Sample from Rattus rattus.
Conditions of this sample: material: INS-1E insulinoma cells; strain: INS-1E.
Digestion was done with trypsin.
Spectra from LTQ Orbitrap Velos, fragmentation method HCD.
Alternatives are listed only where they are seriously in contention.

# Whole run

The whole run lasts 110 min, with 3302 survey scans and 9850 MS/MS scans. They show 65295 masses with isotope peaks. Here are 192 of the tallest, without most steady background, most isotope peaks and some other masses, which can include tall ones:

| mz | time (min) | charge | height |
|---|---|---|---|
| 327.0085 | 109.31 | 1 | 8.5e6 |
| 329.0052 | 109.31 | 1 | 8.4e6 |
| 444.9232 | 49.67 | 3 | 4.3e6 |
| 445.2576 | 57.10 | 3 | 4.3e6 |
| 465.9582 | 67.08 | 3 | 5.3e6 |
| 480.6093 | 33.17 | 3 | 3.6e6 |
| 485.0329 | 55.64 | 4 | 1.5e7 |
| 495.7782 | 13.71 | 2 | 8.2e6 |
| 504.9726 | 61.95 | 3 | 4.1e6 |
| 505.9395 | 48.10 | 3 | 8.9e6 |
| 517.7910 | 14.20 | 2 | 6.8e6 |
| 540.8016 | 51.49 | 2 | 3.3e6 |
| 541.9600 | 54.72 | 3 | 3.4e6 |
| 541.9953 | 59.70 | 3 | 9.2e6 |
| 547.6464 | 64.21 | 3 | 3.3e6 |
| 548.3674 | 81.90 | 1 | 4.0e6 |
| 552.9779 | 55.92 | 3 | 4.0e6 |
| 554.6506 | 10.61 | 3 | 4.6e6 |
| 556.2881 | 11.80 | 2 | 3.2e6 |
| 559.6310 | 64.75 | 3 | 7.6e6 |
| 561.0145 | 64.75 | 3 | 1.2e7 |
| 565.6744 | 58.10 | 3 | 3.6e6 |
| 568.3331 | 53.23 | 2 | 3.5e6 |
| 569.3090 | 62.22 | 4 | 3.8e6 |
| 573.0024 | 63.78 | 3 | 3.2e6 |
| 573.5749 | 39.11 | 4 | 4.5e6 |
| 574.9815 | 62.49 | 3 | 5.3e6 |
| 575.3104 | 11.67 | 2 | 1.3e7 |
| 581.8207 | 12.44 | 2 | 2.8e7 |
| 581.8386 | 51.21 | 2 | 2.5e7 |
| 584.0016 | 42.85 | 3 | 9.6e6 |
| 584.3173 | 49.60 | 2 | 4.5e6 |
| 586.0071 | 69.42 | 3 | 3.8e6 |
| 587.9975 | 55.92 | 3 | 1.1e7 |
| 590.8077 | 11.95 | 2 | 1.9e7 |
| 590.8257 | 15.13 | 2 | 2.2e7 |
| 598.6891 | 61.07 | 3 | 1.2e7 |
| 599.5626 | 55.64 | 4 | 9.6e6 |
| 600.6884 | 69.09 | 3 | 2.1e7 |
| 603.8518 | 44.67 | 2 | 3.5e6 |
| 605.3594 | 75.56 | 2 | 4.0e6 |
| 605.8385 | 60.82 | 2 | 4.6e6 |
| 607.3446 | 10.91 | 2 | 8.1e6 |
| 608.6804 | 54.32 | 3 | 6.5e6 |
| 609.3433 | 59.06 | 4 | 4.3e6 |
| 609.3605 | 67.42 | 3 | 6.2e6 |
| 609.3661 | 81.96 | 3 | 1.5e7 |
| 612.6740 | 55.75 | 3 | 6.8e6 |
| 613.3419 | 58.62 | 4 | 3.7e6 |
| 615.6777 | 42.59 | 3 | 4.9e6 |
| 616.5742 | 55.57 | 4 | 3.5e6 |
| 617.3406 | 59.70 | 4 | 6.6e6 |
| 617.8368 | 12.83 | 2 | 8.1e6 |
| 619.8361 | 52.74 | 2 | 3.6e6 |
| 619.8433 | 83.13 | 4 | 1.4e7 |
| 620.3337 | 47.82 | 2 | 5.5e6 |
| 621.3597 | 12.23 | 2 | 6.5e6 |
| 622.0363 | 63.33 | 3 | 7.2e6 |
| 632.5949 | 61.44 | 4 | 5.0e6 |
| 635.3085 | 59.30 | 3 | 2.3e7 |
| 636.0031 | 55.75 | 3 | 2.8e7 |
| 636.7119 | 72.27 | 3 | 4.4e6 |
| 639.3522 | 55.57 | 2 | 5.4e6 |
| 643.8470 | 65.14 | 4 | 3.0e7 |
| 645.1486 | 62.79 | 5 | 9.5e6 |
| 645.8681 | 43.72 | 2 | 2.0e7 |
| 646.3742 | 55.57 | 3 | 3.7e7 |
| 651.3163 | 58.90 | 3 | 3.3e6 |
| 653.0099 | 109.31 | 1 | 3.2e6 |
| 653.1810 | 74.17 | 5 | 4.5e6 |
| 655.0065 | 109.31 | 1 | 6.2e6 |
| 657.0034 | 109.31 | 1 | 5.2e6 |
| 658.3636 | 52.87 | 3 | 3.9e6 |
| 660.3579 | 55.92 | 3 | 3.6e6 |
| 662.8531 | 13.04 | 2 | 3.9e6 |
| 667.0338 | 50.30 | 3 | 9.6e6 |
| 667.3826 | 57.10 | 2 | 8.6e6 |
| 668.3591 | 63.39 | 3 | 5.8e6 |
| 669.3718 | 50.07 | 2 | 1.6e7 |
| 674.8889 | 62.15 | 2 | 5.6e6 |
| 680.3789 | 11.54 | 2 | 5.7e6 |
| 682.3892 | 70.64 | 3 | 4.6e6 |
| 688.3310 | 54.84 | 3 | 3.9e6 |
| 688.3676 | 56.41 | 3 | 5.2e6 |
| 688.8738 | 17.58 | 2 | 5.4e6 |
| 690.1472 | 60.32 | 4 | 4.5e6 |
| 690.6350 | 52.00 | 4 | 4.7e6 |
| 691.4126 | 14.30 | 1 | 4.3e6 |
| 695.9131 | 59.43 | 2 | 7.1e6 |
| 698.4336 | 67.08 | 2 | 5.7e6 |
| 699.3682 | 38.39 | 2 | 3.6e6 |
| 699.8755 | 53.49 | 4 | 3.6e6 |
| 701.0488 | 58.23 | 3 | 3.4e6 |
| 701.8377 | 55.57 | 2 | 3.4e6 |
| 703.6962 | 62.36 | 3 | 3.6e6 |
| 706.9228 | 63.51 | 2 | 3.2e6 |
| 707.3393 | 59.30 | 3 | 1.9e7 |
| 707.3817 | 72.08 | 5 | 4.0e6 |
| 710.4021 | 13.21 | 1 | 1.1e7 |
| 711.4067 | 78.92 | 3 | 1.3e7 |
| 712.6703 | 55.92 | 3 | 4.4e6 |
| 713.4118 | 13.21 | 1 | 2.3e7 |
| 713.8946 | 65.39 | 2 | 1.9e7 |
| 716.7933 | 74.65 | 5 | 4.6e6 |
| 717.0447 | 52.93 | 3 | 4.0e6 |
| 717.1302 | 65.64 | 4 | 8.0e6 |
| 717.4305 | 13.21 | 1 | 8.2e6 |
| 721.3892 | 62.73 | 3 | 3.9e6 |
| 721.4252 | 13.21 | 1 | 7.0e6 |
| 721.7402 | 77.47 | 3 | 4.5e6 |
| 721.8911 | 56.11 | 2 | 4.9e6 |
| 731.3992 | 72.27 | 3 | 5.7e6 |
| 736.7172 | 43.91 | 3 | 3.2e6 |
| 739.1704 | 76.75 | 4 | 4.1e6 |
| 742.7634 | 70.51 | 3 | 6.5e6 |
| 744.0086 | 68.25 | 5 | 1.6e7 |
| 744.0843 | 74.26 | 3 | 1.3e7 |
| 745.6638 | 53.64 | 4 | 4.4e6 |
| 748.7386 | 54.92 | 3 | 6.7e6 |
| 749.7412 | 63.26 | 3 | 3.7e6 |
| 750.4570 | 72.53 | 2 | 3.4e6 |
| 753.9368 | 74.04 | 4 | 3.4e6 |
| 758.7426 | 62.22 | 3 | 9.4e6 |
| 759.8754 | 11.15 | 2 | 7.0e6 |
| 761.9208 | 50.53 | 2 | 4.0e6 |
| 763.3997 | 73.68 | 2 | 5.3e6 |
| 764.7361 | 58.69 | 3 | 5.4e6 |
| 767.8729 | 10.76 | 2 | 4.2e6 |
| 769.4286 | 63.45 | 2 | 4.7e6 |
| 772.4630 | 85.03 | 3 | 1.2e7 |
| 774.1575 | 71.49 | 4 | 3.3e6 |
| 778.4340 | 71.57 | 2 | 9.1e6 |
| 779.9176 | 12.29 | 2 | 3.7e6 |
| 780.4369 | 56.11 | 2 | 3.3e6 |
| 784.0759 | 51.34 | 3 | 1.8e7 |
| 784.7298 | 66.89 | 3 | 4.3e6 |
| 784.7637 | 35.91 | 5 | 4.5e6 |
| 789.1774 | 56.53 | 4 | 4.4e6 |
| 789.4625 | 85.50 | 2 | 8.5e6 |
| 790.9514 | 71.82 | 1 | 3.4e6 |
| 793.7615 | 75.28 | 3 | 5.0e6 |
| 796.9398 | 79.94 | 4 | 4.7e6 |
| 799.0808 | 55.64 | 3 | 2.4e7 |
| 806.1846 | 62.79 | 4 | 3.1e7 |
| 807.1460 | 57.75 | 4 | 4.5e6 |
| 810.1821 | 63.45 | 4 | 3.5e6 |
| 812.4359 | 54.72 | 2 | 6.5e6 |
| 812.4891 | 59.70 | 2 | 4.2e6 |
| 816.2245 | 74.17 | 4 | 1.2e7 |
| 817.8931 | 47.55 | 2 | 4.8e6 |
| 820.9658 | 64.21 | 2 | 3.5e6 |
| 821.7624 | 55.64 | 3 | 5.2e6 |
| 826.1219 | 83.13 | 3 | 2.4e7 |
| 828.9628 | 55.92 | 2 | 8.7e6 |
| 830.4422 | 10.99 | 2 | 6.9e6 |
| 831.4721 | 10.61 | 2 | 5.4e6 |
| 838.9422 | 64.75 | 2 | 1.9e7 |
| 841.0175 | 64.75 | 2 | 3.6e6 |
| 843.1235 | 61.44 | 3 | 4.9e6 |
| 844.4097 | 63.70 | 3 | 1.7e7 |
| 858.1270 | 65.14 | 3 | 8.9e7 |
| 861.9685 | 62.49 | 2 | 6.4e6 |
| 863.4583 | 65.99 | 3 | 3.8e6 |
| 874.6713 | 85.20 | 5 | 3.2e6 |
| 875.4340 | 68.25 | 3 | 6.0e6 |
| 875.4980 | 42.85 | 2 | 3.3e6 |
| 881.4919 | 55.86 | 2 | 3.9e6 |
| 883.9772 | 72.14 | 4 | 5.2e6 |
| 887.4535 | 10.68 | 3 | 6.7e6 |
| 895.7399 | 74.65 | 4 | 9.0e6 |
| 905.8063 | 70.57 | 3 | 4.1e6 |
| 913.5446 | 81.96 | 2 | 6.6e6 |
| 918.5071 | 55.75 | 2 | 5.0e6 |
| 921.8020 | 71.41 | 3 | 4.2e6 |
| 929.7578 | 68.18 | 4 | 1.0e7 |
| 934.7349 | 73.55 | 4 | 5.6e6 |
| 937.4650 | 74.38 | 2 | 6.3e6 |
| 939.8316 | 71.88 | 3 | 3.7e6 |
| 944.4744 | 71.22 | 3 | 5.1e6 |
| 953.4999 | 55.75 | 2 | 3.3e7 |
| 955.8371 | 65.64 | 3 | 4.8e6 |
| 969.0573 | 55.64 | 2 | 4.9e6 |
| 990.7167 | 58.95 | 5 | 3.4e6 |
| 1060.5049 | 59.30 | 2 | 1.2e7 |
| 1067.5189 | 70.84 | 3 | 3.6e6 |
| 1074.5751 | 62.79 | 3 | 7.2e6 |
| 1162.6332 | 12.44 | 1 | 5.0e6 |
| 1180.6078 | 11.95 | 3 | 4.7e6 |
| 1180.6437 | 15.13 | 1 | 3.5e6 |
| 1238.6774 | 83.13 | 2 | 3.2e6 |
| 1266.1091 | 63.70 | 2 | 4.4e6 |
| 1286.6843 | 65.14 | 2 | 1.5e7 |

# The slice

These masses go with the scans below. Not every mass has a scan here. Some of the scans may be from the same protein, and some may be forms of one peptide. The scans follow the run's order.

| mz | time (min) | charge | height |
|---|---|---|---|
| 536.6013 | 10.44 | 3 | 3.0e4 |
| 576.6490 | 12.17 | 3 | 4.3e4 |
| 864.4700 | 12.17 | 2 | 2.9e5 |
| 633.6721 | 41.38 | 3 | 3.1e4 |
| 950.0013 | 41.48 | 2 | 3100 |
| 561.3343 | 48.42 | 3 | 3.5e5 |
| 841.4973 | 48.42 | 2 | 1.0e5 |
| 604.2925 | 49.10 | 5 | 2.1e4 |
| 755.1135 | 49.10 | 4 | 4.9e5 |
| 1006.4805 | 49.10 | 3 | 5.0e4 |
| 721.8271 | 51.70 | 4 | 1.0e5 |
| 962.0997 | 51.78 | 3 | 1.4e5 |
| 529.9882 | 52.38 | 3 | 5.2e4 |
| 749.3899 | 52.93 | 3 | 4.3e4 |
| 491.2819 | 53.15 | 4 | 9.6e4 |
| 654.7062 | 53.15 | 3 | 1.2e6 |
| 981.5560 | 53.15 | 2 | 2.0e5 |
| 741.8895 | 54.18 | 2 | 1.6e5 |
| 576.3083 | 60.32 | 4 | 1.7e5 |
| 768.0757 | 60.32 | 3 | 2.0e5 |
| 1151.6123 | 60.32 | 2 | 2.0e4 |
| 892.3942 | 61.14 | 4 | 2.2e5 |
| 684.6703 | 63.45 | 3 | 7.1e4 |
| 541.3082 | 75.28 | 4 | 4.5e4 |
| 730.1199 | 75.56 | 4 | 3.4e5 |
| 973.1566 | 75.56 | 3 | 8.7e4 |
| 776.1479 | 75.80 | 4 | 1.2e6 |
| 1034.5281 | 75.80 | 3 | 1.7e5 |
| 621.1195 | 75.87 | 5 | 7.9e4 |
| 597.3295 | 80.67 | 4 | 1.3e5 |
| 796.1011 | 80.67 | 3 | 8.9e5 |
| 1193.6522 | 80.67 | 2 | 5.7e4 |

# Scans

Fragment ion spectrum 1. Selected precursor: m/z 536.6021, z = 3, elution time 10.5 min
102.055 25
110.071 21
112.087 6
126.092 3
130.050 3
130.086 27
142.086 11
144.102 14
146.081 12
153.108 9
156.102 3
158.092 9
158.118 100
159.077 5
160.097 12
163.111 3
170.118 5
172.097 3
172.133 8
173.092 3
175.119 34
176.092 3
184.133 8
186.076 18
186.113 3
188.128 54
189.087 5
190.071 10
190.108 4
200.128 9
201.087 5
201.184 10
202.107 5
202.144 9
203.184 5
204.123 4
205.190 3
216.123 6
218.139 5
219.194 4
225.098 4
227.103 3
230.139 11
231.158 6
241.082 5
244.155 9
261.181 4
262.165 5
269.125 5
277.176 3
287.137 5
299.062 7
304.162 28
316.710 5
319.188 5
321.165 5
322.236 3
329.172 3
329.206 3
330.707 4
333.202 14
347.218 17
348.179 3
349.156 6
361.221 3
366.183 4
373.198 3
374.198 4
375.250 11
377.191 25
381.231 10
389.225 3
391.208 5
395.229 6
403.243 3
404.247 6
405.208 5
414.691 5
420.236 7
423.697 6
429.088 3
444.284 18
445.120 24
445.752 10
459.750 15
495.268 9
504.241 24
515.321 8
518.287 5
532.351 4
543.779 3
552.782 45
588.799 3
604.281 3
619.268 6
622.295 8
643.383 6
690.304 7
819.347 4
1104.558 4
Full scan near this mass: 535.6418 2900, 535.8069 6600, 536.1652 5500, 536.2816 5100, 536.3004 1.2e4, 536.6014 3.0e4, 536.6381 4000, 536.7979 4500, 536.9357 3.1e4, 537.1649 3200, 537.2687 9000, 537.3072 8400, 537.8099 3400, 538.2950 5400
Match: [+304.2054]-RAQEEADAEER
Assignment confidence: 99%
Fragment ions: E immonium 102.055; R-NH3 immonium 112.087; y1-NH3 158.092; y1 175.119; b1++ 231.158; y2-NH3 287.137; y2 304.162; b3++ 330.707; b4++ 395.229; b5++ 459.750; b6++ 495.268; y4 504.241; b2-NH3 515.321; b2 532.351; b7-H2O++ 543.779; b7++ 552.782; y5 619.268; b3-NH3 643.383; y6 690.304; y7 819.347; b7 1104.558

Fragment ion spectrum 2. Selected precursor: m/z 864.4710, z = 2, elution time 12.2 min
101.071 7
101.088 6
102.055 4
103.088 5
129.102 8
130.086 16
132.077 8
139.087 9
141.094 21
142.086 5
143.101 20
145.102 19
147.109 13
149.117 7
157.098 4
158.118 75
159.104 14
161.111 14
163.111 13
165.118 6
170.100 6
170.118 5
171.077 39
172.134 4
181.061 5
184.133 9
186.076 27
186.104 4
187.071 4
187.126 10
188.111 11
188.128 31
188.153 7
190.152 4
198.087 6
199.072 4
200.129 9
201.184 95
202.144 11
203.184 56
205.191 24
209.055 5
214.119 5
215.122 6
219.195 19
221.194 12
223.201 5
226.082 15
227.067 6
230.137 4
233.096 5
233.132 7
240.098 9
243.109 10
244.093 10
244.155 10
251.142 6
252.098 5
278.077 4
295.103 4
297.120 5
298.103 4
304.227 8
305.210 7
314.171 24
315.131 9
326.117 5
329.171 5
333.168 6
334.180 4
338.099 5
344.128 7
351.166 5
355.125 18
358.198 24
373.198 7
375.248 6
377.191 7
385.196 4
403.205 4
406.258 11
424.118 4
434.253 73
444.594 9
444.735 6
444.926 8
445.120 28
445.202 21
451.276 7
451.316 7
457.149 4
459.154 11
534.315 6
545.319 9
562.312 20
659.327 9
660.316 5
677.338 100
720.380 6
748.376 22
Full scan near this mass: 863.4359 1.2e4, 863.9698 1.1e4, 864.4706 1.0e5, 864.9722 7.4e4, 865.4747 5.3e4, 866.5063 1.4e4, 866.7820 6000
Match: [+304.2054]-EQDAVNQSTK[+304.2054]
Assignment confidence: 98%
Fragment ions: Q immonium 101.071; E immonium 102.055; whole tag 305.210; a1 406.258; b1 434.253; y1 451.316; a2 534.315; b2 562.312; b3-H2O 659.327; b3-NH3 660.316; b3 677.338; a4 720.380; b4 748.376

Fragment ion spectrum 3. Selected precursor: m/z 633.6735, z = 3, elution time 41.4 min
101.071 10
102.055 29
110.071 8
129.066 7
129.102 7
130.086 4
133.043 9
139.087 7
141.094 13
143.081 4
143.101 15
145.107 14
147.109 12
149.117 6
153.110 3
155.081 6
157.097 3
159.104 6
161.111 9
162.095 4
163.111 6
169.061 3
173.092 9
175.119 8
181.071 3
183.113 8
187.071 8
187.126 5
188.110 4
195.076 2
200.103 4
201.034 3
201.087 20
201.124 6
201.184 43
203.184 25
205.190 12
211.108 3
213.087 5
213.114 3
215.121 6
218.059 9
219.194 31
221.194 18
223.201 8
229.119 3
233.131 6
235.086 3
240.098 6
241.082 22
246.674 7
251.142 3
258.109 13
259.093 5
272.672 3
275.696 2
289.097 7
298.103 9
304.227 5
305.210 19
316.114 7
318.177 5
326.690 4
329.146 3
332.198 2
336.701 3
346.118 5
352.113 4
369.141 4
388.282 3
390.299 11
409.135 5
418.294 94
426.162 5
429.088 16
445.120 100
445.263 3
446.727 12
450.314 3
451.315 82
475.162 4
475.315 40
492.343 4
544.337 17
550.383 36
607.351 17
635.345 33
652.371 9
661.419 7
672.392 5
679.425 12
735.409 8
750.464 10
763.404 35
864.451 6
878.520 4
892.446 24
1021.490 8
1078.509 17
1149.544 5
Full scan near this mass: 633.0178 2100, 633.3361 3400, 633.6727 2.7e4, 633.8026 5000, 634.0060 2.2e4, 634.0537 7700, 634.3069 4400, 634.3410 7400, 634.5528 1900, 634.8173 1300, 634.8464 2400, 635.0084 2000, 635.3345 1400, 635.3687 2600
Match: [+304.2054]-LGC[+57.0215]QEEGAAEVK[+304.2054]
Assignment confidence: 99%
Fragment ions: Q immonium 101.071; E immonium 102.055; C(cam) immonium 133.043; int(GAA) 200.103; int(EGA-H2O) 240.098; int(EGA) 258.109; y2++ 275.696; int(EEG-H2O) 298.103; whole tag 305.210; int(EEG) 316.114; int(EGAA) 329.146; int(GC[+57.0215]Q) 346.118; a1 390.299; b1 418.294; y1 451.315; int(GC[+57.0215]QE) 475.162; b2 475.315; y2 550.383; a3 607.351; b3 635.345; y3-H2O 661.419; y3 679.425; a4 735.409; y4 750.464; b4 763.404; a5 864.451; y6 878.520; b5 892.446; b6 1021.490; b7 1078.509; b8 1149.544

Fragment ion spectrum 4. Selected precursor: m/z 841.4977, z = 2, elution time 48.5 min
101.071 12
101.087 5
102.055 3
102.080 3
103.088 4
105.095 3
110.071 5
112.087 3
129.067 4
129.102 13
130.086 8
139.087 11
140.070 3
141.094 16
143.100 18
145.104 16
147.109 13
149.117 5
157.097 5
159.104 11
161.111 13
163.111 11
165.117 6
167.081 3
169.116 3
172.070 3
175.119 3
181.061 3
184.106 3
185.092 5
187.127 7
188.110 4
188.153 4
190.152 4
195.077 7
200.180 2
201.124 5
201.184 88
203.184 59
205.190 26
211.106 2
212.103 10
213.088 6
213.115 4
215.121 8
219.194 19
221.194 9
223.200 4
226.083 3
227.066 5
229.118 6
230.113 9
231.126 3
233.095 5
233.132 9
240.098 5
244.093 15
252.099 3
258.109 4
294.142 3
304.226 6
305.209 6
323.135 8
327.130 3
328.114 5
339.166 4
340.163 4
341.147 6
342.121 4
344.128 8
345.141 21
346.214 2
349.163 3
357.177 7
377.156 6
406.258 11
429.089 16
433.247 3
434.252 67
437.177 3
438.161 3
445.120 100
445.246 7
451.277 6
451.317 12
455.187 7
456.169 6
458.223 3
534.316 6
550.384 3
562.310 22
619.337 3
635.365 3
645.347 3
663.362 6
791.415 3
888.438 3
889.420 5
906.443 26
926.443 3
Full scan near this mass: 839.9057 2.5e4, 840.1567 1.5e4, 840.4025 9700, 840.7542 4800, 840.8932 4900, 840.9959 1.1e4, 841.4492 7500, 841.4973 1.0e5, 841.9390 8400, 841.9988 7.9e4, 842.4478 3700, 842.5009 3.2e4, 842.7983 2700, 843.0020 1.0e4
Match: [+304.2054]-EQTQDLIVK[+304.2054]
Assignment confidence: 99%
Fragment ions: Q immonium 101.071; E immonium 102.055; whole tag 305.209; a1 406.258; b1 434.252; y1 451.317; a2 534.316; y2 550.384; b2 562.310; a3 635.365; b3-H2O 645.347; b3 663.362; b4 791.415; b5-H2O 888.438; b5-NH3 889.420; b5 906.443

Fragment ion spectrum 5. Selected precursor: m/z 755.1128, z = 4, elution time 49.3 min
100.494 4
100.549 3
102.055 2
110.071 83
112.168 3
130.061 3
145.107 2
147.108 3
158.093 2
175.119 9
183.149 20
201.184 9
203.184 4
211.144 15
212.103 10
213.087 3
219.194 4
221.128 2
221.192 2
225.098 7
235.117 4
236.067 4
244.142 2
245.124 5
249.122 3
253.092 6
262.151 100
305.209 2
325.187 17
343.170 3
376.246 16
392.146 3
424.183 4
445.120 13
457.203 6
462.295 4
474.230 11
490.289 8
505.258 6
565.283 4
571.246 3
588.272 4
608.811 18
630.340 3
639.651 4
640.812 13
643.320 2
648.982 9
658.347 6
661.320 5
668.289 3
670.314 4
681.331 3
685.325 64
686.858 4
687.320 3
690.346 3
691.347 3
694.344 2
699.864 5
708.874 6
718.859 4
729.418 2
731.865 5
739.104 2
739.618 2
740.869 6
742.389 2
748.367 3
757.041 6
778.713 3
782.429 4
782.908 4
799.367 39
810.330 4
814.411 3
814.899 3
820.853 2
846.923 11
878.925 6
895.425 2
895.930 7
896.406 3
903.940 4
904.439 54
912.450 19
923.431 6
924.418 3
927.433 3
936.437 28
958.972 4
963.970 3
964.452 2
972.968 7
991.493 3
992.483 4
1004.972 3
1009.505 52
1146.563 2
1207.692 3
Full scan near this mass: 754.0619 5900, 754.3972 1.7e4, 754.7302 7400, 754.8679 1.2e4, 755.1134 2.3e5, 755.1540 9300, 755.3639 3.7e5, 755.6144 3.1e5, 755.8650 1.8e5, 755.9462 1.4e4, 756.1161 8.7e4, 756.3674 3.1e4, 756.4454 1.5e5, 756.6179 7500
Match: [+304.2054]-ANM[+15.9949]GVSREDVTFEDHPLNPNPDSR
Assignment confidence: 99%
Fragment ions: E immonium 102.055; H immonium 110.071; y1-NH3 158.093; y1 175.119; int(PL-CO) 183.149; int(PL) 211.144; int(NP) 212.103; int(PD) 213.087; int(TF-CO) 221.128; int(DH-CO) 225.098; int(HP) 235.117; y2-H2O 244.142; y2-NH3 245.124; int(TF) 249.122; int(DH) 253.092; y2 262.151; whole tag 305.209; int(PLN) 325.187; y6++ 343.170; b1 376.246; int(FED) 392.146; int(PNPD) 424.183; y4-NH3 457.203; a2 462.295; y4 474.230; b2 490.289; y9++ 505.258; y5-NH3 571.246; y5 588.272; b9++ 640.812; b15+++ 670.314; y6 685.325; b10++ 690.346; b4 694.344; b5-CH4SO 729.418; b11-H2O++ 731.865; p-CH4SO++++ 739.104; b11++ 740.869; y7 799.367; b12++ 814.411; b13++ 878.925; y8-NH3 895.425; y8 912.450; b14-H2O++ 927.433; b14++ 936.437; y9-H2O 991.493; y9-NH3 992.483; b15++ 1004.972; y9 1009.505; y10 1146.563

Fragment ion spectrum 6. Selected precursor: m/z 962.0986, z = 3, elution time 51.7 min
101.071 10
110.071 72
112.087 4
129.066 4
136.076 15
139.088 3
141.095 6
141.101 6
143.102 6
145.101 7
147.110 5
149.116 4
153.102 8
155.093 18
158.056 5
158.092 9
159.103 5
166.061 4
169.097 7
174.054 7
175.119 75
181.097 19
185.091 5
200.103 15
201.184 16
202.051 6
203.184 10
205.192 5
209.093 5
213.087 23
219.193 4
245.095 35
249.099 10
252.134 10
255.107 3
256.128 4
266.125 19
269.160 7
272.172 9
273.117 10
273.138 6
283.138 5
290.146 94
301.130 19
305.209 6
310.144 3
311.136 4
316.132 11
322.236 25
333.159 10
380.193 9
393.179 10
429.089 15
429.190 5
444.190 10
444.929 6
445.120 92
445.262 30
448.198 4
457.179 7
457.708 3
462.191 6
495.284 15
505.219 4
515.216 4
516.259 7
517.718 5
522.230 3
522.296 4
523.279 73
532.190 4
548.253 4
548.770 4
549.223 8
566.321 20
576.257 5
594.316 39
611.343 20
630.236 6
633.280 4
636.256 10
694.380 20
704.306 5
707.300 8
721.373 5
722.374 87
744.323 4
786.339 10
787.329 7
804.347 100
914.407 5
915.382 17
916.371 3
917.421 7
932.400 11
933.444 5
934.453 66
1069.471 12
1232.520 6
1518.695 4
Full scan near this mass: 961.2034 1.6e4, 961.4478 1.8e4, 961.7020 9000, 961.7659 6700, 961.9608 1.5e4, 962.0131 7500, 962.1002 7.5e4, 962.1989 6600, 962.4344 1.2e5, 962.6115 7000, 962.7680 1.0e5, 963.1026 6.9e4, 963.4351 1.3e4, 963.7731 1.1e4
Match: [+304.2054]-W[+31.9898]AQPDPM[+15.9949]AQAGFYHQPASSGDDR
Assignment confidence: 90%
Fragment ions: Q immonium 101.071; H immonium 110.071; R-NH3 immonium 112.087; int(AG) 129.066; Y immonium 136.076; int(PA-CO) 141.101; y1-NH3 158.092; int(PA) 169.097; y1 175.119; int(PD-CO) 185.091; int(AQ) 200.103; int(PD) 213.087; int(PM[+15.9949]) 245.095; int(PAS) 256.128; int(HQ) 266.125; y2-NH3 273.117; int(YH-CO) 273.138; int(FY-CO) 283.138; y2 290.146; int(YH) 301.130; whole tag 305.209; int(PDP) 310.144; int(FY) 311.136; int(PM[+15.9949]A) 316.132; int(YHQ) 429.190; y4-H2O 444.190; int(FYH) 448.198; int(PDPM[+15.9949]) 457.179; y9-H2O++ 457.708; y4 462.191; a1 495.284; int(GFYH) 505.219; b1 523.279; y5-NH3 532.190; y5 549.223; a2 566.321; int(FYHQ) 576.257; b2 594.316; y6 636.256; a3 694.380; y7 707.300; b3 722.374; y8-H2O 786.339; y8-NH3 787.329; y8 804.347; y9-H2O 914.407; y9-NH3 915.382; y9-NH3 M+1 916.371; b5-NH3 917.421; y9 932.400; b5 934.453; y10 1069.471; y11 1232.520

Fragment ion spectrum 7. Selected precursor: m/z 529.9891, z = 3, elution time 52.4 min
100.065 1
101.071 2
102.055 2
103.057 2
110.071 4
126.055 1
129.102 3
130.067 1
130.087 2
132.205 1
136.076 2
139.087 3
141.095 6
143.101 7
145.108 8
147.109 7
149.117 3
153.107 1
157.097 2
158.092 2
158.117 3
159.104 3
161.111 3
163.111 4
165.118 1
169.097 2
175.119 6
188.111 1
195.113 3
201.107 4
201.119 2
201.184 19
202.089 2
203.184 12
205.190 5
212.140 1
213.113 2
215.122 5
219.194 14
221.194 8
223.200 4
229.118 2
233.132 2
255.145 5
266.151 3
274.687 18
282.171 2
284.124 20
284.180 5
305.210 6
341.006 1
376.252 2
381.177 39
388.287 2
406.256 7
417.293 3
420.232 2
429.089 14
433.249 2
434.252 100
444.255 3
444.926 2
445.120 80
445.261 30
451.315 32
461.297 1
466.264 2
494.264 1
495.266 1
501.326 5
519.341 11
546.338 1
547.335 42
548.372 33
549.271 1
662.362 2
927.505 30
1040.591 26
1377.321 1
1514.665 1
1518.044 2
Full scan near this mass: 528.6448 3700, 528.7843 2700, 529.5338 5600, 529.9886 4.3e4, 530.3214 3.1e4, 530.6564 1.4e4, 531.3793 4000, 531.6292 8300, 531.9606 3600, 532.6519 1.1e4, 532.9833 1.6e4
Match: [+304.2054]-EIPPADIPK[+304.2054]
Assignment confidence: 98%
Fragment ions: E immonium 102.055; int(PA) 169.097; int(PP) 195.113; int(DI-CO) 201.119; int(DI) 229.118; int(PPA) 266.151; y2++ 274.687; int(PAD) 284.124; whole tag 305.210; int(PPAD) 381.177; a1 406.256; b1 434.252; y1 451.315; int(PPADI) 494.264; a2 519.341; b2 547.335; y2 548.372; b6 927.505; b7 1040.591

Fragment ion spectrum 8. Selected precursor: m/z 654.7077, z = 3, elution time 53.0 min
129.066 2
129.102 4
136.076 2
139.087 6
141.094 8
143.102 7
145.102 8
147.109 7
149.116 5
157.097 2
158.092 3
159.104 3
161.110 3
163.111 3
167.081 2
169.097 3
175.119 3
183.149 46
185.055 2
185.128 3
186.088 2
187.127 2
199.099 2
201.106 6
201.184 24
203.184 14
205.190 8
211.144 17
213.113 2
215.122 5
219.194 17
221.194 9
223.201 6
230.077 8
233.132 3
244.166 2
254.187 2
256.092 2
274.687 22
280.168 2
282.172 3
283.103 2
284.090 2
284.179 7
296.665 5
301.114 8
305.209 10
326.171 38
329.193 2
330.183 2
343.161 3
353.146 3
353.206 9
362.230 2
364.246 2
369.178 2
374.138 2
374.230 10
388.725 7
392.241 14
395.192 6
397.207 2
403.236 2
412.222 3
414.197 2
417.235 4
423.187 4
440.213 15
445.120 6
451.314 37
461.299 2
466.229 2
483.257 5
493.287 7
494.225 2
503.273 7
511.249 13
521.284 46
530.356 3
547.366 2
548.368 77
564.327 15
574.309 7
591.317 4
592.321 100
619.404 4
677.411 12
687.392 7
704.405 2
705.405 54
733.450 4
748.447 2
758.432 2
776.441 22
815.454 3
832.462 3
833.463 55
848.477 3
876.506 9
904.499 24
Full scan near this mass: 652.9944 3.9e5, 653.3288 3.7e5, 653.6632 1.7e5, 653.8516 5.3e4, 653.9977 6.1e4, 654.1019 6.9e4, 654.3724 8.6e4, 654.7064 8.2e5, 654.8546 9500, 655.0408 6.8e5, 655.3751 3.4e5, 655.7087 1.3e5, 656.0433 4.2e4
Match: [+304.2054]-SEALAGAPLDNAPK[+304.2054]
Assignment confidence: 99%
Fragment ions: int(AG) 129.066; int(NA-CO) 158.092; int(AP) 169.097; int(PL-CO) 183.149; int(AL) 185.128; int(NA) 186.088; int(PL) 211.144; int(DN) 230.077; y2++ 274.687; int(DNA) 301.114; whole tag 305.209; int(PLD) 326.171; int(LDN) 343.161; a1 364.246; b1 392.241; int(APLD) 397.207; int(LDNA) 414.197; int(PLDN) 440.213; y1 451.314; a2 493.287; b2-H2O 503.273; int(PLDNA) 511.249; b2 521.284; y2-H2O 530.356; y2 548.368; a3 564.327; b3-H2O 574.309; b3 592.321; y3 619.404; a4 677.411; b4-H2O 687.392; b4 705.405; y4 733.450; a5 748.447; b5-H2O 758.432; b5 776.441; b6-H2O 815.454; b6 833.463; y5 848.477; a7 876.506; b7 904.499

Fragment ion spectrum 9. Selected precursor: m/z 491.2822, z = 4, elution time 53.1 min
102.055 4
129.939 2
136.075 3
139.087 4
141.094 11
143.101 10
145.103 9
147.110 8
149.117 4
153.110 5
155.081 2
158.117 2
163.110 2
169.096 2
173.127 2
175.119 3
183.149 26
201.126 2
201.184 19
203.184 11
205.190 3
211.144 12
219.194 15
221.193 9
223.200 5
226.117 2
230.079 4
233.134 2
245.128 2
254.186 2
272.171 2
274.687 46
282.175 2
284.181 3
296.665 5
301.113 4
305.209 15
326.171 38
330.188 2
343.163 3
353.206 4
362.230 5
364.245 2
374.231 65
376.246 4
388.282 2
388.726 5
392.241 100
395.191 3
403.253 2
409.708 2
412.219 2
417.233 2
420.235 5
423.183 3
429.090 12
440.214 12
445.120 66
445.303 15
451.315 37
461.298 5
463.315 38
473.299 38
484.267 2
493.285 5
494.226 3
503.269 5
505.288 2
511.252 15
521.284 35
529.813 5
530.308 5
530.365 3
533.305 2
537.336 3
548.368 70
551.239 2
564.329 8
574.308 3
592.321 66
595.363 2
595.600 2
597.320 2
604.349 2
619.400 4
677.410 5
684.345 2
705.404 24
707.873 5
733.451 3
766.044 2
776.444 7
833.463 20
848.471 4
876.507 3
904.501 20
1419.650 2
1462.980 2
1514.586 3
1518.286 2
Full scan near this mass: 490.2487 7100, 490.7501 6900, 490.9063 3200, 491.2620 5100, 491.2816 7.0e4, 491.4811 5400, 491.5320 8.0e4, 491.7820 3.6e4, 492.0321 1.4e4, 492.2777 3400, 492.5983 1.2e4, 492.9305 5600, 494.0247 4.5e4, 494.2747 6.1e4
The same neutral mass as scan 8, in a different charge state and at about the same time. The peaks in common include scan 8's b6, b7, y1, y2, y2++, y3, y4 and y5.
Match: [+304.2054]-SEALAGAPLDNAPK[+304.2054]
Assignment confidence: 99%
Fragment ions: E immonium 102.055; int(AP) 169.096; int(PL-CO) 183.149; int(PL) 211.144; int(GAP) 226.117; int(DN) 230.079; y2++ 274.687; int(APL) 282.175; int(DNA) 301.113; whole tag 305.209; int(PLD) 326.171; int(LDN) 343.163; a1 364.245; b1 392.241; int(PLDN) 440.214; y1 451.315; a2 493.285; b2-H2O 503.269; int(PLDNA) 511.252; b2 521.284; y7++ 529.813; y7++ M+1 530.308; y2-H2O 530.365; y2 548.368; a3 564.329; b3-H2O 574.308; b3 592.321; y3 619.400; a4 677.410; b4 705.404; y4 733.451; b5 776.444; b6 833.463; y5 848.471; a7 876.507; b7 904.501

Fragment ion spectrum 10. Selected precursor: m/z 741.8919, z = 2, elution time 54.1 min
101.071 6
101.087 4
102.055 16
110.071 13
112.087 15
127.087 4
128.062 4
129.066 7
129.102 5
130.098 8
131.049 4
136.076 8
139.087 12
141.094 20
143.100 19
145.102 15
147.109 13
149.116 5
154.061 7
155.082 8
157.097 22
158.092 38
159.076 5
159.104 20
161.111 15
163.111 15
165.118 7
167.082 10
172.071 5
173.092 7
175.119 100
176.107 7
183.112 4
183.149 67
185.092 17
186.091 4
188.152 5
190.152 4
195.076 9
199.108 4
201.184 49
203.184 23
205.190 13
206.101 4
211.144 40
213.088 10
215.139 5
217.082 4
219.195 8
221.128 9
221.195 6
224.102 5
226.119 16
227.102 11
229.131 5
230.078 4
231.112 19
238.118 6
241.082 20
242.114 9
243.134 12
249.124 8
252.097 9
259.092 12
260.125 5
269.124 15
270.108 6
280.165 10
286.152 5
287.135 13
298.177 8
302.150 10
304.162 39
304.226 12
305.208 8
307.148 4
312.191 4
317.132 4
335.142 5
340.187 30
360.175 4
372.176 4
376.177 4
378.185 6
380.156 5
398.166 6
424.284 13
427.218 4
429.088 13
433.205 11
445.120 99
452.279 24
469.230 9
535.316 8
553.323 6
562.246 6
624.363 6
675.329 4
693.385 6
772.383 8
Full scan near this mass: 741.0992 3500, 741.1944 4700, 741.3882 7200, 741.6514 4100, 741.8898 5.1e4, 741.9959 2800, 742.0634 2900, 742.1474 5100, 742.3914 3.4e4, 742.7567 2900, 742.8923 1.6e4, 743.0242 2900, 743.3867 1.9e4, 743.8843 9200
Match: [+304.2054]-FTASPLEEER
Assignment confidence: 99%
Fragment ions: E immonium 102.055; R-NH3 immonium 112.087; y1-NH3 158.092; y1 175.119; int(TAS-H2O) 242.114; int(TAS) 260.125; int(SPL-H2O) 280.165; y2-H2O 286.152; y2-NH3 287.135; int(SPL) 298.177; y2 304.162; whole tag 305.208; int(PLE) 340.187; int(LEE) 372.176; y6-NH3++ 378.185; a1 424.284; int(SPLE) 427.218; y3 433.205; b1 452.279; int(PLEE) 469.230; b2-H2O 535.316; b2 553.323; y4 562.246; b3 624.363; y5 675.329; b4-H2O 693.385; y6 772.383

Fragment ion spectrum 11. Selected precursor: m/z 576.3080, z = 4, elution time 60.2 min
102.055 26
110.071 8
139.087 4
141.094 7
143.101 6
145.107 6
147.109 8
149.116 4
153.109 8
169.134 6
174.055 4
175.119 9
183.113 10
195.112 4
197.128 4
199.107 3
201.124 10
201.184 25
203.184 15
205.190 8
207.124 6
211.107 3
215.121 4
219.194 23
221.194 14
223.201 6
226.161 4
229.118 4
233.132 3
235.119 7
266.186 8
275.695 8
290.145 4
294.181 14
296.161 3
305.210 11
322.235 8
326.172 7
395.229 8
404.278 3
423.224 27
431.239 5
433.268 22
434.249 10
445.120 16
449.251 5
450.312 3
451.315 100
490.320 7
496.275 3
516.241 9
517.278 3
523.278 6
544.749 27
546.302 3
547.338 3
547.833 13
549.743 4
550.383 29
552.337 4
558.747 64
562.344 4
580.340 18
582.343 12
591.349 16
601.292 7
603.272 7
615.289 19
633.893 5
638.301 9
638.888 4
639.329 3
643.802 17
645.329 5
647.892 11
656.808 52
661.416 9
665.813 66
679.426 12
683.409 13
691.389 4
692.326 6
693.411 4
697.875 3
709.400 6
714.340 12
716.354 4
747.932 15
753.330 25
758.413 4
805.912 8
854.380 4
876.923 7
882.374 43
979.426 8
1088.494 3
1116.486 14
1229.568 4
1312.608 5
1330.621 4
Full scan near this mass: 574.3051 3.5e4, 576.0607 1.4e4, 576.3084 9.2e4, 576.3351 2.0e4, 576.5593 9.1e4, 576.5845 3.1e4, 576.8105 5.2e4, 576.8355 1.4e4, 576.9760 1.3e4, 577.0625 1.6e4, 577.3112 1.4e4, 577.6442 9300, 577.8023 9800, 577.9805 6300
Match: [+304.2054]-W[+31.9898]DDEPHITPPVEVK[+304.2054]
Assignment confidence: 90%
Fragment ions: E immonium 102.055; H immonium 110.071; int(PV-CO) 169.134; int(PP) 195.112; int(PV) 197.128; int(TP) 199.107; int(VE-CO) 201.124; int(PH-CO) 207.124; int(VE-H2O) 211.107; y1++ 226.161; int(VE) 229.118; int(PH) 235.119; y2++ 275.695; int(PPV) 294.181; int(TPP) 296.161; whole tag 305.210; int(PVE) 326.172; int(TPPV) 395.229; int(PPVE) 423.224; int(PHIT) 449.251; y1 451.315; b1 523.278; int(PHITP) 546.302; b6-H2O++ 549.743; y2 550.383; b6++ 558.747; b7++ 615.289; b2 638.301; b8-H2O++ 656.808; y3-H2O 661.416; b8++ 665.813; y3 679.426; b9++ 714.340; b3 753.330; a4 854.380; b12++ 876.923; b4 882.374; b5 979.426; a6 1088.494; b6 1116.486; b7 1229.568; b8-H2O 1312.608; b8 1330.621

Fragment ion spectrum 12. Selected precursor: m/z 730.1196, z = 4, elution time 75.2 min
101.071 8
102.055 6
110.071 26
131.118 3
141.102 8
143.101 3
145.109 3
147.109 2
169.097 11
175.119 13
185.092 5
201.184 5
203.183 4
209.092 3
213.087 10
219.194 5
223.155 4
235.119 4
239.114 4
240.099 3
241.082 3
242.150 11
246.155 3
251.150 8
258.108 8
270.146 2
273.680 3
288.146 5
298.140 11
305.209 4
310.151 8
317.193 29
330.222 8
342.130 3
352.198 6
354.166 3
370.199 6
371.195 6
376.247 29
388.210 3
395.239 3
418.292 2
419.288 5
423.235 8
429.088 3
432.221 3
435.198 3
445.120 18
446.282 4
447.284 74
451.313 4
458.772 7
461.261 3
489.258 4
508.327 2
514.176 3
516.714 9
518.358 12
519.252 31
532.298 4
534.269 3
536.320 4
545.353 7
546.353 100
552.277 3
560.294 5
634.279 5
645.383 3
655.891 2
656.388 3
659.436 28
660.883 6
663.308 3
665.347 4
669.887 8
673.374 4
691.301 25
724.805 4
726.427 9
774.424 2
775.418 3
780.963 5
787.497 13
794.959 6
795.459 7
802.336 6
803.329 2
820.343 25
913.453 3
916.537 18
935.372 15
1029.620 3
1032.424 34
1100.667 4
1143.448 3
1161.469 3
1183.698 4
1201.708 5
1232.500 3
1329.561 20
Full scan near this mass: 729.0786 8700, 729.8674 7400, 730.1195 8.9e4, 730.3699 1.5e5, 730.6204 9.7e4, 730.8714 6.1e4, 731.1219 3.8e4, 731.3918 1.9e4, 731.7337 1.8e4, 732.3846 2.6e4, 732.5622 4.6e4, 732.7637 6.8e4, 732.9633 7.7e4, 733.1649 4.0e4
Match: [+304.2054]-AAVLQELATHLHPAEPDEGDSDAAR
Assignment confidence: 99%
Fragment ions: Q immonium 101.071; E immonium 102.055; H immonium 110.071; int(PA-CO) 141.102; int(PA) 169.097; y1 175.119; int(PD-CO) 185.092; int(PD) 213.087; int(HL-CO) 223.155; int(HP) 235.119; int(TH) 239.114; int(QE-H2O) 240.099; int(LQ) 242.150; y2 246.155; int(HL) 251.150; int(QE) 258.108; int(PAE) 298.140; whole tag 305.209; int(ATH) 310.151; y3 317.193; int(EPD) 342.130; int(THL) 352.198; int(LQE) 371.195; b1 376.247; int(HLH) 388.210; a2 419.288; int(LATH) 423.235; y4 432.221; int(HPAE) 435.198; b2 447.284; int(THLH) 489.258; int(PDEGD) 514.176; y10++ 516.714; a3 518.358; y5 519.252; b3 546.353; y6 634.279; b4 659.436; b10-H2O++ 660.883; b10++ 669.887; y7 691.301; y14-H2O++ 724.805; b11++ 726.427; b5 787.497; b12++ 794.959; b12++ M+1 795.459; y8-H2O 802.336; y8-H2O M+1 803.329; y8 820.343; b6 916.537; y9 935.372; b7 1029.620; y10 1032.424; b8 1100.667; y11-H2O 1143.448; y11 1161.469; b9-H2O 1183.698; b9 1201.708; y12 1232.500; y13 1329.561

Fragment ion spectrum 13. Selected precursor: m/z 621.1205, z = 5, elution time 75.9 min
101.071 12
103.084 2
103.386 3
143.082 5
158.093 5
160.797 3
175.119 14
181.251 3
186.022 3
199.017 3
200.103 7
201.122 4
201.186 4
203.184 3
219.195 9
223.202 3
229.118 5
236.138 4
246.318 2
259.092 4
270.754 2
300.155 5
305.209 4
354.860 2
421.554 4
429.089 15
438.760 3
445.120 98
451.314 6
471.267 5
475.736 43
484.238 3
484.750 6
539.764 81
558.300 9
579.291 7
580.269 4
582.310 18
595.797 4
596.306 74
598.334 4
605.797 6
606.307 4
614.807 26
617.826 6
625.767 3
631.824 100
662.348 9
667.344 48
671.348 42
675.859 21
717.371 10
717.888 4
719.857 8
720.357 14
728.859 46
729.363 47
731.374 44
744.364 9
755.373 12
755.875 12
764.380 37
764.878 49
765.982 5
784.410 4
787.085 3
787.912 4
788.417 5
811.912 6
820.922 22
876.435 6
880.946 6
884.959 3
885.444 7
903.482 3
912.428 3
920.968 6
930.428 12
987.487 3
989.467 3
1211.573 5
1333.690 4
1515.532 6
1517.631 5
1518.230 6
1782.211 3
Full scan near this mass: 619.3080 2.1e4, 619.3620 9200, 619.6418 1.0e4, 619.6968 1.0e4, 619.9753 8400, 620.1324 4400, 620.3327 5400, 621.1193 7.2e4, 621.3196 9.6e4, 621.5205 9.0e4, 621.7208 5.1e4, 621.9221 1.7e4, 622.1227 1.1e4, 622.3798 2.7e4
Match: [+304.2054]-C[+57.0215]DRVDQLAAQLADLAARGEGESPQAR
Assignment confidence: 99%
Fragment ions: Q immonium 101.071; int(AA) 143.082; y1-NH3 158.093; y1 175.119; int(AQ) 200.103; int(DL-CO) 201.122; int(DL) 229.118; y4++ 236.138; int(LAD) 300.155; whole tag 305.209; y4 471.267; b5++ 475.736; b6++ 539.764; y5 558.300; y11++ 579.291; b2 580.269; b7++ 596.306; y12-H2O++ 605.797; y12-H2O++ M+1 606.307; y12++ 614.807; b8++ 631.824; y13-H2O++ 662.348; b9++ 667.344; y13++ 671.348; y14-H2O++ 719.857; y14-NH3++ 720.357; y14++ 728.859; y14++ M+1 729.363; b10++ 731.374; y7 744.364; y15-H2O++ 755.373; y15-NH3++ 755.875; y15++ 764.380; y15++ M+1 764.878; b11++ 787.912; b11++ M+1 788.417; y16-H2O++ 811.912; y16++ 820.922; y17-NH3++ 876.435; b13++ 880.946; y17++ 884.959; y9-H2O 912.428; y9 930.428; y12-NH3 1211.573; b9 1333.690

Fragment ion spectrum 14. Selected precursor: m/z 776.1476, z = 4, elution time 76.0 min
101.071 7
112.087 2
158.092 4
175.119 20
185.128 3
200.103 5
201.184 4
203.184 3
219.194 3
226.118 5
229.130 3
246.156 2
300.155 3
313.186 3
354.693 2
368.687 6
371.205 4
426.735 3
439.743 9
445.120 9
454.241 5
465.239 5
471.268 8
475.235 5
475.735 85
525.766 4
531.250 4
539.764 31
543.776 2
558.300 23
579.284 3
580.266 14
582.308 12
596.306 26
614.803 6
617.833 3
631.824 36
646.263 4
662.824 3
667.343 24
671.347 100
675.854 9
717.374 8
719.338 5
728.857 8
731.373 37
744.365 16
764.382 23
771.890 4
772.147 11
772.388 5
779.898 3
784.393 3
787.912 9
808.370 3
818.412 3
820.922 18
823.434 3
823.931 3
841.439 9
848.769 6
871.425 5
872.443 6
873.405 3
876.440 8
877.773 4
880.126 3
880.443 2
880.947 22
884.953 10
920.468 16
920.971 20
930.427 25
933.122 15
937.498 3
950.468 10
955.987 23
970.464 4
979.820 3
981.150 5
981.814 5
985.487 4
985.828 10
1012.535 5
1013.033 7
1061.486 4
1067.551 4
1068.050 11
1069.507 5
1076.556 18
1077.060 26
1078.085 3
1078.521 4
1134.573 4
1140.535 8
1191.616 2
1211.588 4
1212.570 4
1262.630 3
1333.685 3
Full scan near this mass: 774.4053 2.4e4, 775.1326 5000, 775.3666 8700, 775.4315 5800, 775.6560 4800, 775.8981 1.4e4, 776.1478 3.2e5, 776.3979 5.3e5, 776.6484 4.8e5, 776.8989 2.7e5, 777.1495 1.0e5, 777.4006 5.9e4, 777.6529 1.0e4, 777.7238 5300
Same neutral mass as scan 13, in a different charge state and at about the same time. Shared peaks include scan 13's y9, y11++, y12++, y13++, y14++, y15++, y16++ and y17++.
Match: [+304.2054]-C[+57.0215]DRVDQLAAQLADLAARGEGESPQAR
Assignment confidence: 99%
Fragment ions: Q immonium 101.071; R-NH3 immonium 112.087; y1-NH3 158.092; y1 175.119; int(LA) 185.128; int(AQ) 200.103; int(PQ) 226.118; y2-NH3 229.130; y2 246.156; int(LAD) 300.155; int(QLA) 313.186; b3++ 368.687; int(DRV) 371.205; y4-NH3 454.241; b1 465.239; y4 471.268; b5++ 475.735; b6-NH3++ 531.250; b6++ 539.764; y10++ 543.776; y5 558.300; y11++ 579.284; b2 580.266; b7++ 596.306; y12++ 614.803; b8++ 631.824; y13-NH3++ 662.824; b9++ 667.343; y13++ 671.347; b3-NH3 719.338; y14++ 728.857; b10++ 731.373; y7 744.365; y15++ 764.382; p-NH3++++ 771.890; p-NH3++++ M+1 772.147; p-NH3++++ M+2 772.388; b11++ 787.912; b4-NH3 818.412; y16++ 820.922; b12++ 823.434; b12++ M+1 823.931; y24+++ 841.439; b21+++ 848.769; b13-NH3++ 872.443; y8 873.405; y17-NH3++ 876.440; b22+++ 877.773; b13++ 880.947; y17++ 884.953; y18++ 920.468; y18++ M+1 920.971; y9 930.427; b14++ 937.498; b5 950.468; y19++ 955.987; y20++ 1012.535; y20++ M+1 1013.033; b6-NH3 1061.486; y21-H2O++ 1067.551; y21-NH3++ 1068.050; y10-NH3 1069.507; y21++ 1076.556; y21++ M+1 1077.060; b6 1078.521; y11-NH3 1140.535; b7 1191.616; y12-NH3 1211.588; b8 1262.630; b9 1333.685

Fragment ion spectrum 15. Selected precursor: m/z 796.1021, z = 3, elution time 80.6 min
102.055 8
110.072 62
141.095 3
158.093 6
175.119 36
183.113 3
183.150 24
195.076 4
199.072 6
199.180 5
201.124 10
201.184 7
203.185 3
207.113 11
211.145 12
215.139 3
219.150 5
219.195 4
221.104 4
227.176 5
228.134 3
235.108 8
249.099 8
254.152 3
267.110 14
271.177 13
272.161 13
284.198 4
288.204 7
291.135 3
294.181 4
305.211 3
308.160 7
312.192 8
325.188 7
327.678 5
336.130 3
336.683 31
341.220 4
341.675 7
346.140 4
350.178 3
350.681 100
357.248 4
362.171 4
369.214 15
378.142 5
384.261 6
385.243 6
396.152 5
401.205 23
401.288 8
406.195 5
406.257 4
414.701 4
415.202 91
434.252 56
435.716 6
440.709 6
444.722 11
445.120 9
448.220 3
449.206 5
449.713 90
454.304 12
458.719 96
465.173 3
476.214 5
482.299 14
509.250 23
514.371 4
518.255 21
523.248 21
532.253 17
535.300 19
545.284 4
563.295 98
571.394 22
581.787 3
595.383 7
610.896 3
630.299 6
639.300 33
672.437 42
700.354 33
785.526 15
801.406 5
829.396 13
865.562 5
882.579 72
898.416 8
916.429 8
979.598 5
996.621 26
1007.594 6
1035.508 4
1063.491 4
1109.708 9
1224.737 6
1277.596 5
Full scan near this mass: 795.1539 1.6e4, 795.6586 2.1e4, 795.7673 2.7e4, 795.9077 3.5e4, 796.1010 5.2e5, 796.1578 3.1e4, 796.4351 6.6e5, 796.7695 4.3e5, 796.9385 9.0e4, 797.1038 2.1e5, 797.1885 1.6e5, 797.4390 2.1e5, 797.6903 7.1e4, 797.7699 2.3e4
Match: [+304.2054]-EEHESFVDINPLTGIILR
Assignment confidence: 99%
Fragment ions: E immonium 102.055; H immonium 110.072; y1-NH3 158.093; y1 175.119; int(PL-CO) 183.150; int(II-CO) 199.180; int(SF-CO) 207.113; int(PL) 211.145; int(LT) 215.139; int(II) 227.176; int(IN) 228.134; int(SF) 235.108; int(EH-H2O) 249.099; int(LTG-H2O) 254.152; int(EH) 267.110; y2-NH3 271.177; int(LTG) 272.161; int(GII) 284.198; y2 288.204; int(PLT-H2O) 294.181; whole tag 305.211; int(PLT) 312.192; int(INP) 325.188; b3-H2O++ 341.675; b3++ 350.681; int(FVD) 362.171; int(PLTG) 369.214; int(EHE-H2O) 378.142; y3-NH3 384.261; int(LTGI) 385.243; int(EHE) 396.152; y3 401.288; b4-H2O++ 406.195; a1 406.257; b4++ 415.202; b1 434.252; int(SFVD) 449.206; b5-H2O++ 449.713; b5++ 458.719; int(PLTGI) 482.299; y4 514.371; b6-H2O++ 523.248; b6++ 532.253; a2 535.300; b2-H2O 545.284; b2 563.295; y5 571.394; b7++ 581.787; int(PLTGII) 595.383; b8-H2O++ 630.299; b8++ 639.300; y6 672.437; b3 700.354; y7 785.526; a4 801.406; b4 829.396; y8-NH3 865.562; y8 882.579; b5-H2O 898.416; b5 916.429; y9-NH3 979.598; y9 996.621; a6 1035.508; b6 1063.491; y10 1109.708; y11 1224.737; b8 1277.596

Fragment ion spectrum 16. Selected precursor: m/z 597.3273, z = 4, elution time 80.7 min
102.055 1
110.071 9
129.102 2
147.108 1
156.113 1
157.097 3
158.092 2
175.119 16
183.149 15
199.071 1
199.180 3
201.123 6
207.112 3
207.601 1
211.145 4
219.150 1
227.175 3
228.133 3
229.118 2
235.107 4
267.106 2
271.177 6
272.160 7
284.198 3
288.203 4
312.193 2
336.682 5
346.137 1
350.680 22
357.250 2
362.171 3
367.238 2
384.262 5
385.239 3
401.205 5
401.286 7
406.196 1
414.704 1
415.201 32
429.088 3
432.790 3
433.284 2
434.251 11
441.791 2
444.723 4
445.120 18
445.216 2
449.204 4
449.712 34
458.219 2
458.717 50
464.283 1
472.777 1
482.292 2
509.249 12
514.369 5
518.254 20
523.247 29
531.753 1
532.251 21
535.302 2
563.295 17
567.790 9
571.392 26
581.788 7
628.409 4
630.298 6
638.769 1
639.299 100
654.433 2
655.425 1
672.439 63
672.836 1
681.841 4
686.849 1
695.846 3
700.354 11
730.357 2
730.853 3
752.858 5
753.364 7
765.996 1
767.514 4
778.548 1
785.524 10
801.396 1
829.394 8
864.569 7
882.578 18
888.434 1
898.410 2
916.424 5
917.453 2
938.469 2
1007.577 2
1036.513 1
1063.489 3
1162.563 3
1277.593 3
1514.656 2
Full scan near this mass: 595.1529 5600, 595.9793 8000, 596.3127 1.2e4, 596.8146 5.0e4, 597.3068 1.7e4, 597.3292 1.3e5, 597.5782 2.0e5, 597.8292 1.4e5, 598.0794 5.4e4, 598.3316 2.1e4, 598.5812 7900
Same neutral mass as scan 15, at another charge and at about the same time. The peaks in common include that scan's y1, y2, y3, y4, y5, y6, y7 and y8.
Match: [+304.2054]-EEHESFVDINPLTGIILR
Assignment confidence: 99%
Fragment ions: E immonium 102.055; H immonium 110.071; y1-NH3 158.092; y1 175.119; int(PL-CO) 183.149; int(II-CO) 199.180; int(DI-CO) 201.123; int(SF-CO) 207.112; int(PL) 211.145; int(II) 227.175; int(IN) 228.133; int(DI) 229.118; int(SF) 235.107; int(EH) 267.106; y2-NH3 271.177; int(LTG) 272.160; int(GII) 284.198; y2 288.203; int(PLT) 312.193; b3++ 350.680; int(FVD) 362.171; y3-NH3 384.262; int(LTGI) 385.239; y3 401.286; b4-H2O++ 406.196; b4++ 415.201; y8-H2O++ 432.790; y8-NH3++ 433.284; b1 434.251; y8++ 441.791; int(SFVD) 449.204; b5-H2O++ 449.712; b5++ 458.717; int(PLTGI) 482.292; y4 514.369; b6-H2O++ 523.247; b6++ 532.251; a2 535.302; b2 563.295; y5 571.392; b7++ 581.788; b8-H2O++ 630.298; b8++ 639.299; y6-H2O 654.433; y6-H2O M+1 655.425; y6 672.439; b9++ 695.846; b3 700.354; b10++ 752.858; b10++ M+1 753.364; y7-H2O 767.514; y7 785.524; b11++ 801.396; b4 829.394; y8-H2O 864.569; y8 882.578; a5 888.434; b5-H2O 898.410; b5 916.424; b6 1063.489; b7 1162.563; b8 1277.593

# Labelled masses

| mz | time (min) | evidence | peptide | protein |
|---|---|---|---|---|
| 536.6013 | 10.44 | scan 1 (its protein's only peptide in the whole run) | [+304.2054]-RAQEEADAEER | Vgf (rests on one peptide) |
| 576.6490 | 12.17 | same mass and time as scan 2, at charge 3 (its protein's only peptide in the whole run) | [+304.2054]-EQDAVNQSTK[+304.2054] | Eef2k (rests on one peptide) |
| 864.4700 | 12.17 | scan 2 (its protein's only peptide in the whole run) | [+304.2054]-EQDAVNQSTK[+304.2054] | Eef2k (rests on one peptide) |
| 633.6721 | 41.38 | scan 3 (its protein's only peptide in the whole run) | [+304.2054]-LGC[+57.0215]QEEGAAEVK[+304.2054] | Grk5 (rests on one peptide) |
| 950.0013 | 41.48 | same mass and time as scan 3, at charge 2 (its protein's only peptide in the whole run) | [+304.2054]-LGC[+57.0215]QEEGAAEVK[+304.2054] | Grk5 (rests on one peptide) |
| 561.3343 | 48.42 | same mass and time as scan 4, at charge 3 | [+304.2054]-EQTQDLIVK[+304.2054] | Cog6 |
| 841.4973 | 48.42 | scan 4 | [+304.2054]-EQTQDLIVK[+304.2054] | Cog6 |
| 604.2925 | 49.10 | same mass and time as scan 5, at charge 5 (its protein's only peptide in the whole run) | [+304.2054]-ANM[+15.9949]GVSREDVTFEDHPLNPNPDSR | Tbc1d13 (rests on one peptide) |
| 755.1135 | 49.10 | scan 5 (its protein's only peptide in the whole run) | [+304.2054]-ANM[+15.9949]GVSREDVTFEDHPLNPNPDSR | Tbc1d13 (rests on one peptide) |
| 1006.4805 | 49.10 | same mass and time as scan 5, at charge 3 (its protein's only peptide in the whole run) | [+304.2054]-ANM[+15.9949]GVSREDVTFEDHPLNPNPDSR | Tbc1d13 (rests on one peptide) |
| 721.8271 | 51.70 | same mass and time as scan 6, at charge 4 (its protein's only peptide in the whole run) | [+304.2054]-W[+31.9898]AQPDPM[+15.9949]AQAGFYHQPASSGDDR | Birc6 (rests on one peptide) |
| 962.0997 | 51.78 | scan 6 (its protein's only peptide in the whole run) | [+304.2054]-W[+31.9898]AQPDPM[+15.9949]AQAGFYHQPASSGDDR | Birc6 (rests on one peptide) |
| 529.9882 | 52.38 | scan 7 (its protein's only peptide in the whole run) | [+304.2054]-EIPPADIPK[+304.2054] | Nkrf (rests on one peptide) |
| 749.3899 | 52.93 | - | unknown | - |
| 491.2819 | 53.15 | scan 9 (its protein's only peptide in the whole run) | [+304.2054]-SEALAGAPLDNAPK[+304.2054] | Mrpl12 (rests on one peptide) |
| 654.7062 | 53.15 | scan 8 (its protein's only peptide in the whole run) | [+304.2054]-SEALAGAPLDNAPK[+304.2054] | Mrpl12 (rests on one peptide) |
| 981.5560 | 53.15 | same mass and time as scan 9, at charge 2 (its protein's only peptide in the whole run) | [+304.2054]-SEALAGAPLDNAPK[+304.2054] | Mrpl12 (rests on one peptide) |
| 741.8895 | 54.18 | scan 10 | [+304.2054]-FTASPLEEER | Blvra |
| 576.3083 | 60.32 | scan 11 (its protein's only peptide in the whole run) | [+304.2054]-W[+31.9898]DDEPHITPPVEVK[+304.2054] | Zfp638 (rests on one peptide) |
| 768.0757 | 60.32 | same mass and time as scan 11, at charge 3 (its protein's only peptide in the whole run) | [+304.2054]-W[+31.9898]DDEPHITPPVEVK[+304.2054] | Zfp638 (rests on one peptide) |
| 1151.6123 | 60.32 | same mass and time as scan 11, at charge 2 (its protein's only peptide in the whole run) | [+304.2054]-W[+31.9898]DDEPHITPPVEVK[+304.2054] | Zfp638 (rests on one peptide) |
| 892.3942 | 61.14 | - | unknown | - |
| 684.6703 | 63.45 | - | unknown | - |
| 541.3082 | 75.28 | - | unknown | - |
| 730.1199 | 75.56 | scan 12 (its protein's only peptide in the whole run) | [+304.2054]-AAVLQELATHLHPAEPDEGDSDAAR | Lratd2 (rests on one peptide) |
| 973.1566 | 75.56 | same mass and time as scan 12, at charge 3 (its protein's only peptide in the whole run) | [+304.2054]-AAVLQELATHLHPAEPDEGDSDAAR | Lratd2 (rests on one peptide) |
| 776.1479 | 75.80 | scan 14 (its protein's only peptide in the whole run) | [+304.2054]-C[+57.0215]DRVDQLAAQLADLAARGEGESPQAR | Vcl (rests on one peptide) |
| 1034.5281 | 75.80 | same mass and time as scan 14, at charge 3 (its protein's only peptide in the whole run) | [+304.2054]-C[+57.0215]DRVDQLAAQLADLAARGEGESPQAR | Vcl (rests on one peptide) |
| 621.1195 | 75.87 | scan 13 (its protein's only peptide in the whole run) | [+304.2054]-C[+57.0215]DRVDQLAAQLADLAARGEGESPQAR | Vcl (rests on one peptide) |
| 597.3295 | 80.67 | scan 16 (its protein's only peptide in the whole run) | [+304.2054]-EEHESFVDINPLTGIILR | Scarb2 (rests on one peptide) |
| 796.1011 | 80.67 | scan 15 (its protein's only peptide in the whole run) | [+304.2054]-EEHESFVDINPLTGIILR | Scarb2 (rests on one peptide) |
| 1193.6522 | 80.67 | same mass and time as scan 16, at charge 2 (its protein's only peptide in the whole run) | [+304.2054]-EEHESFVDINPLTGIILR | Scarb2 (rests on one peptide) |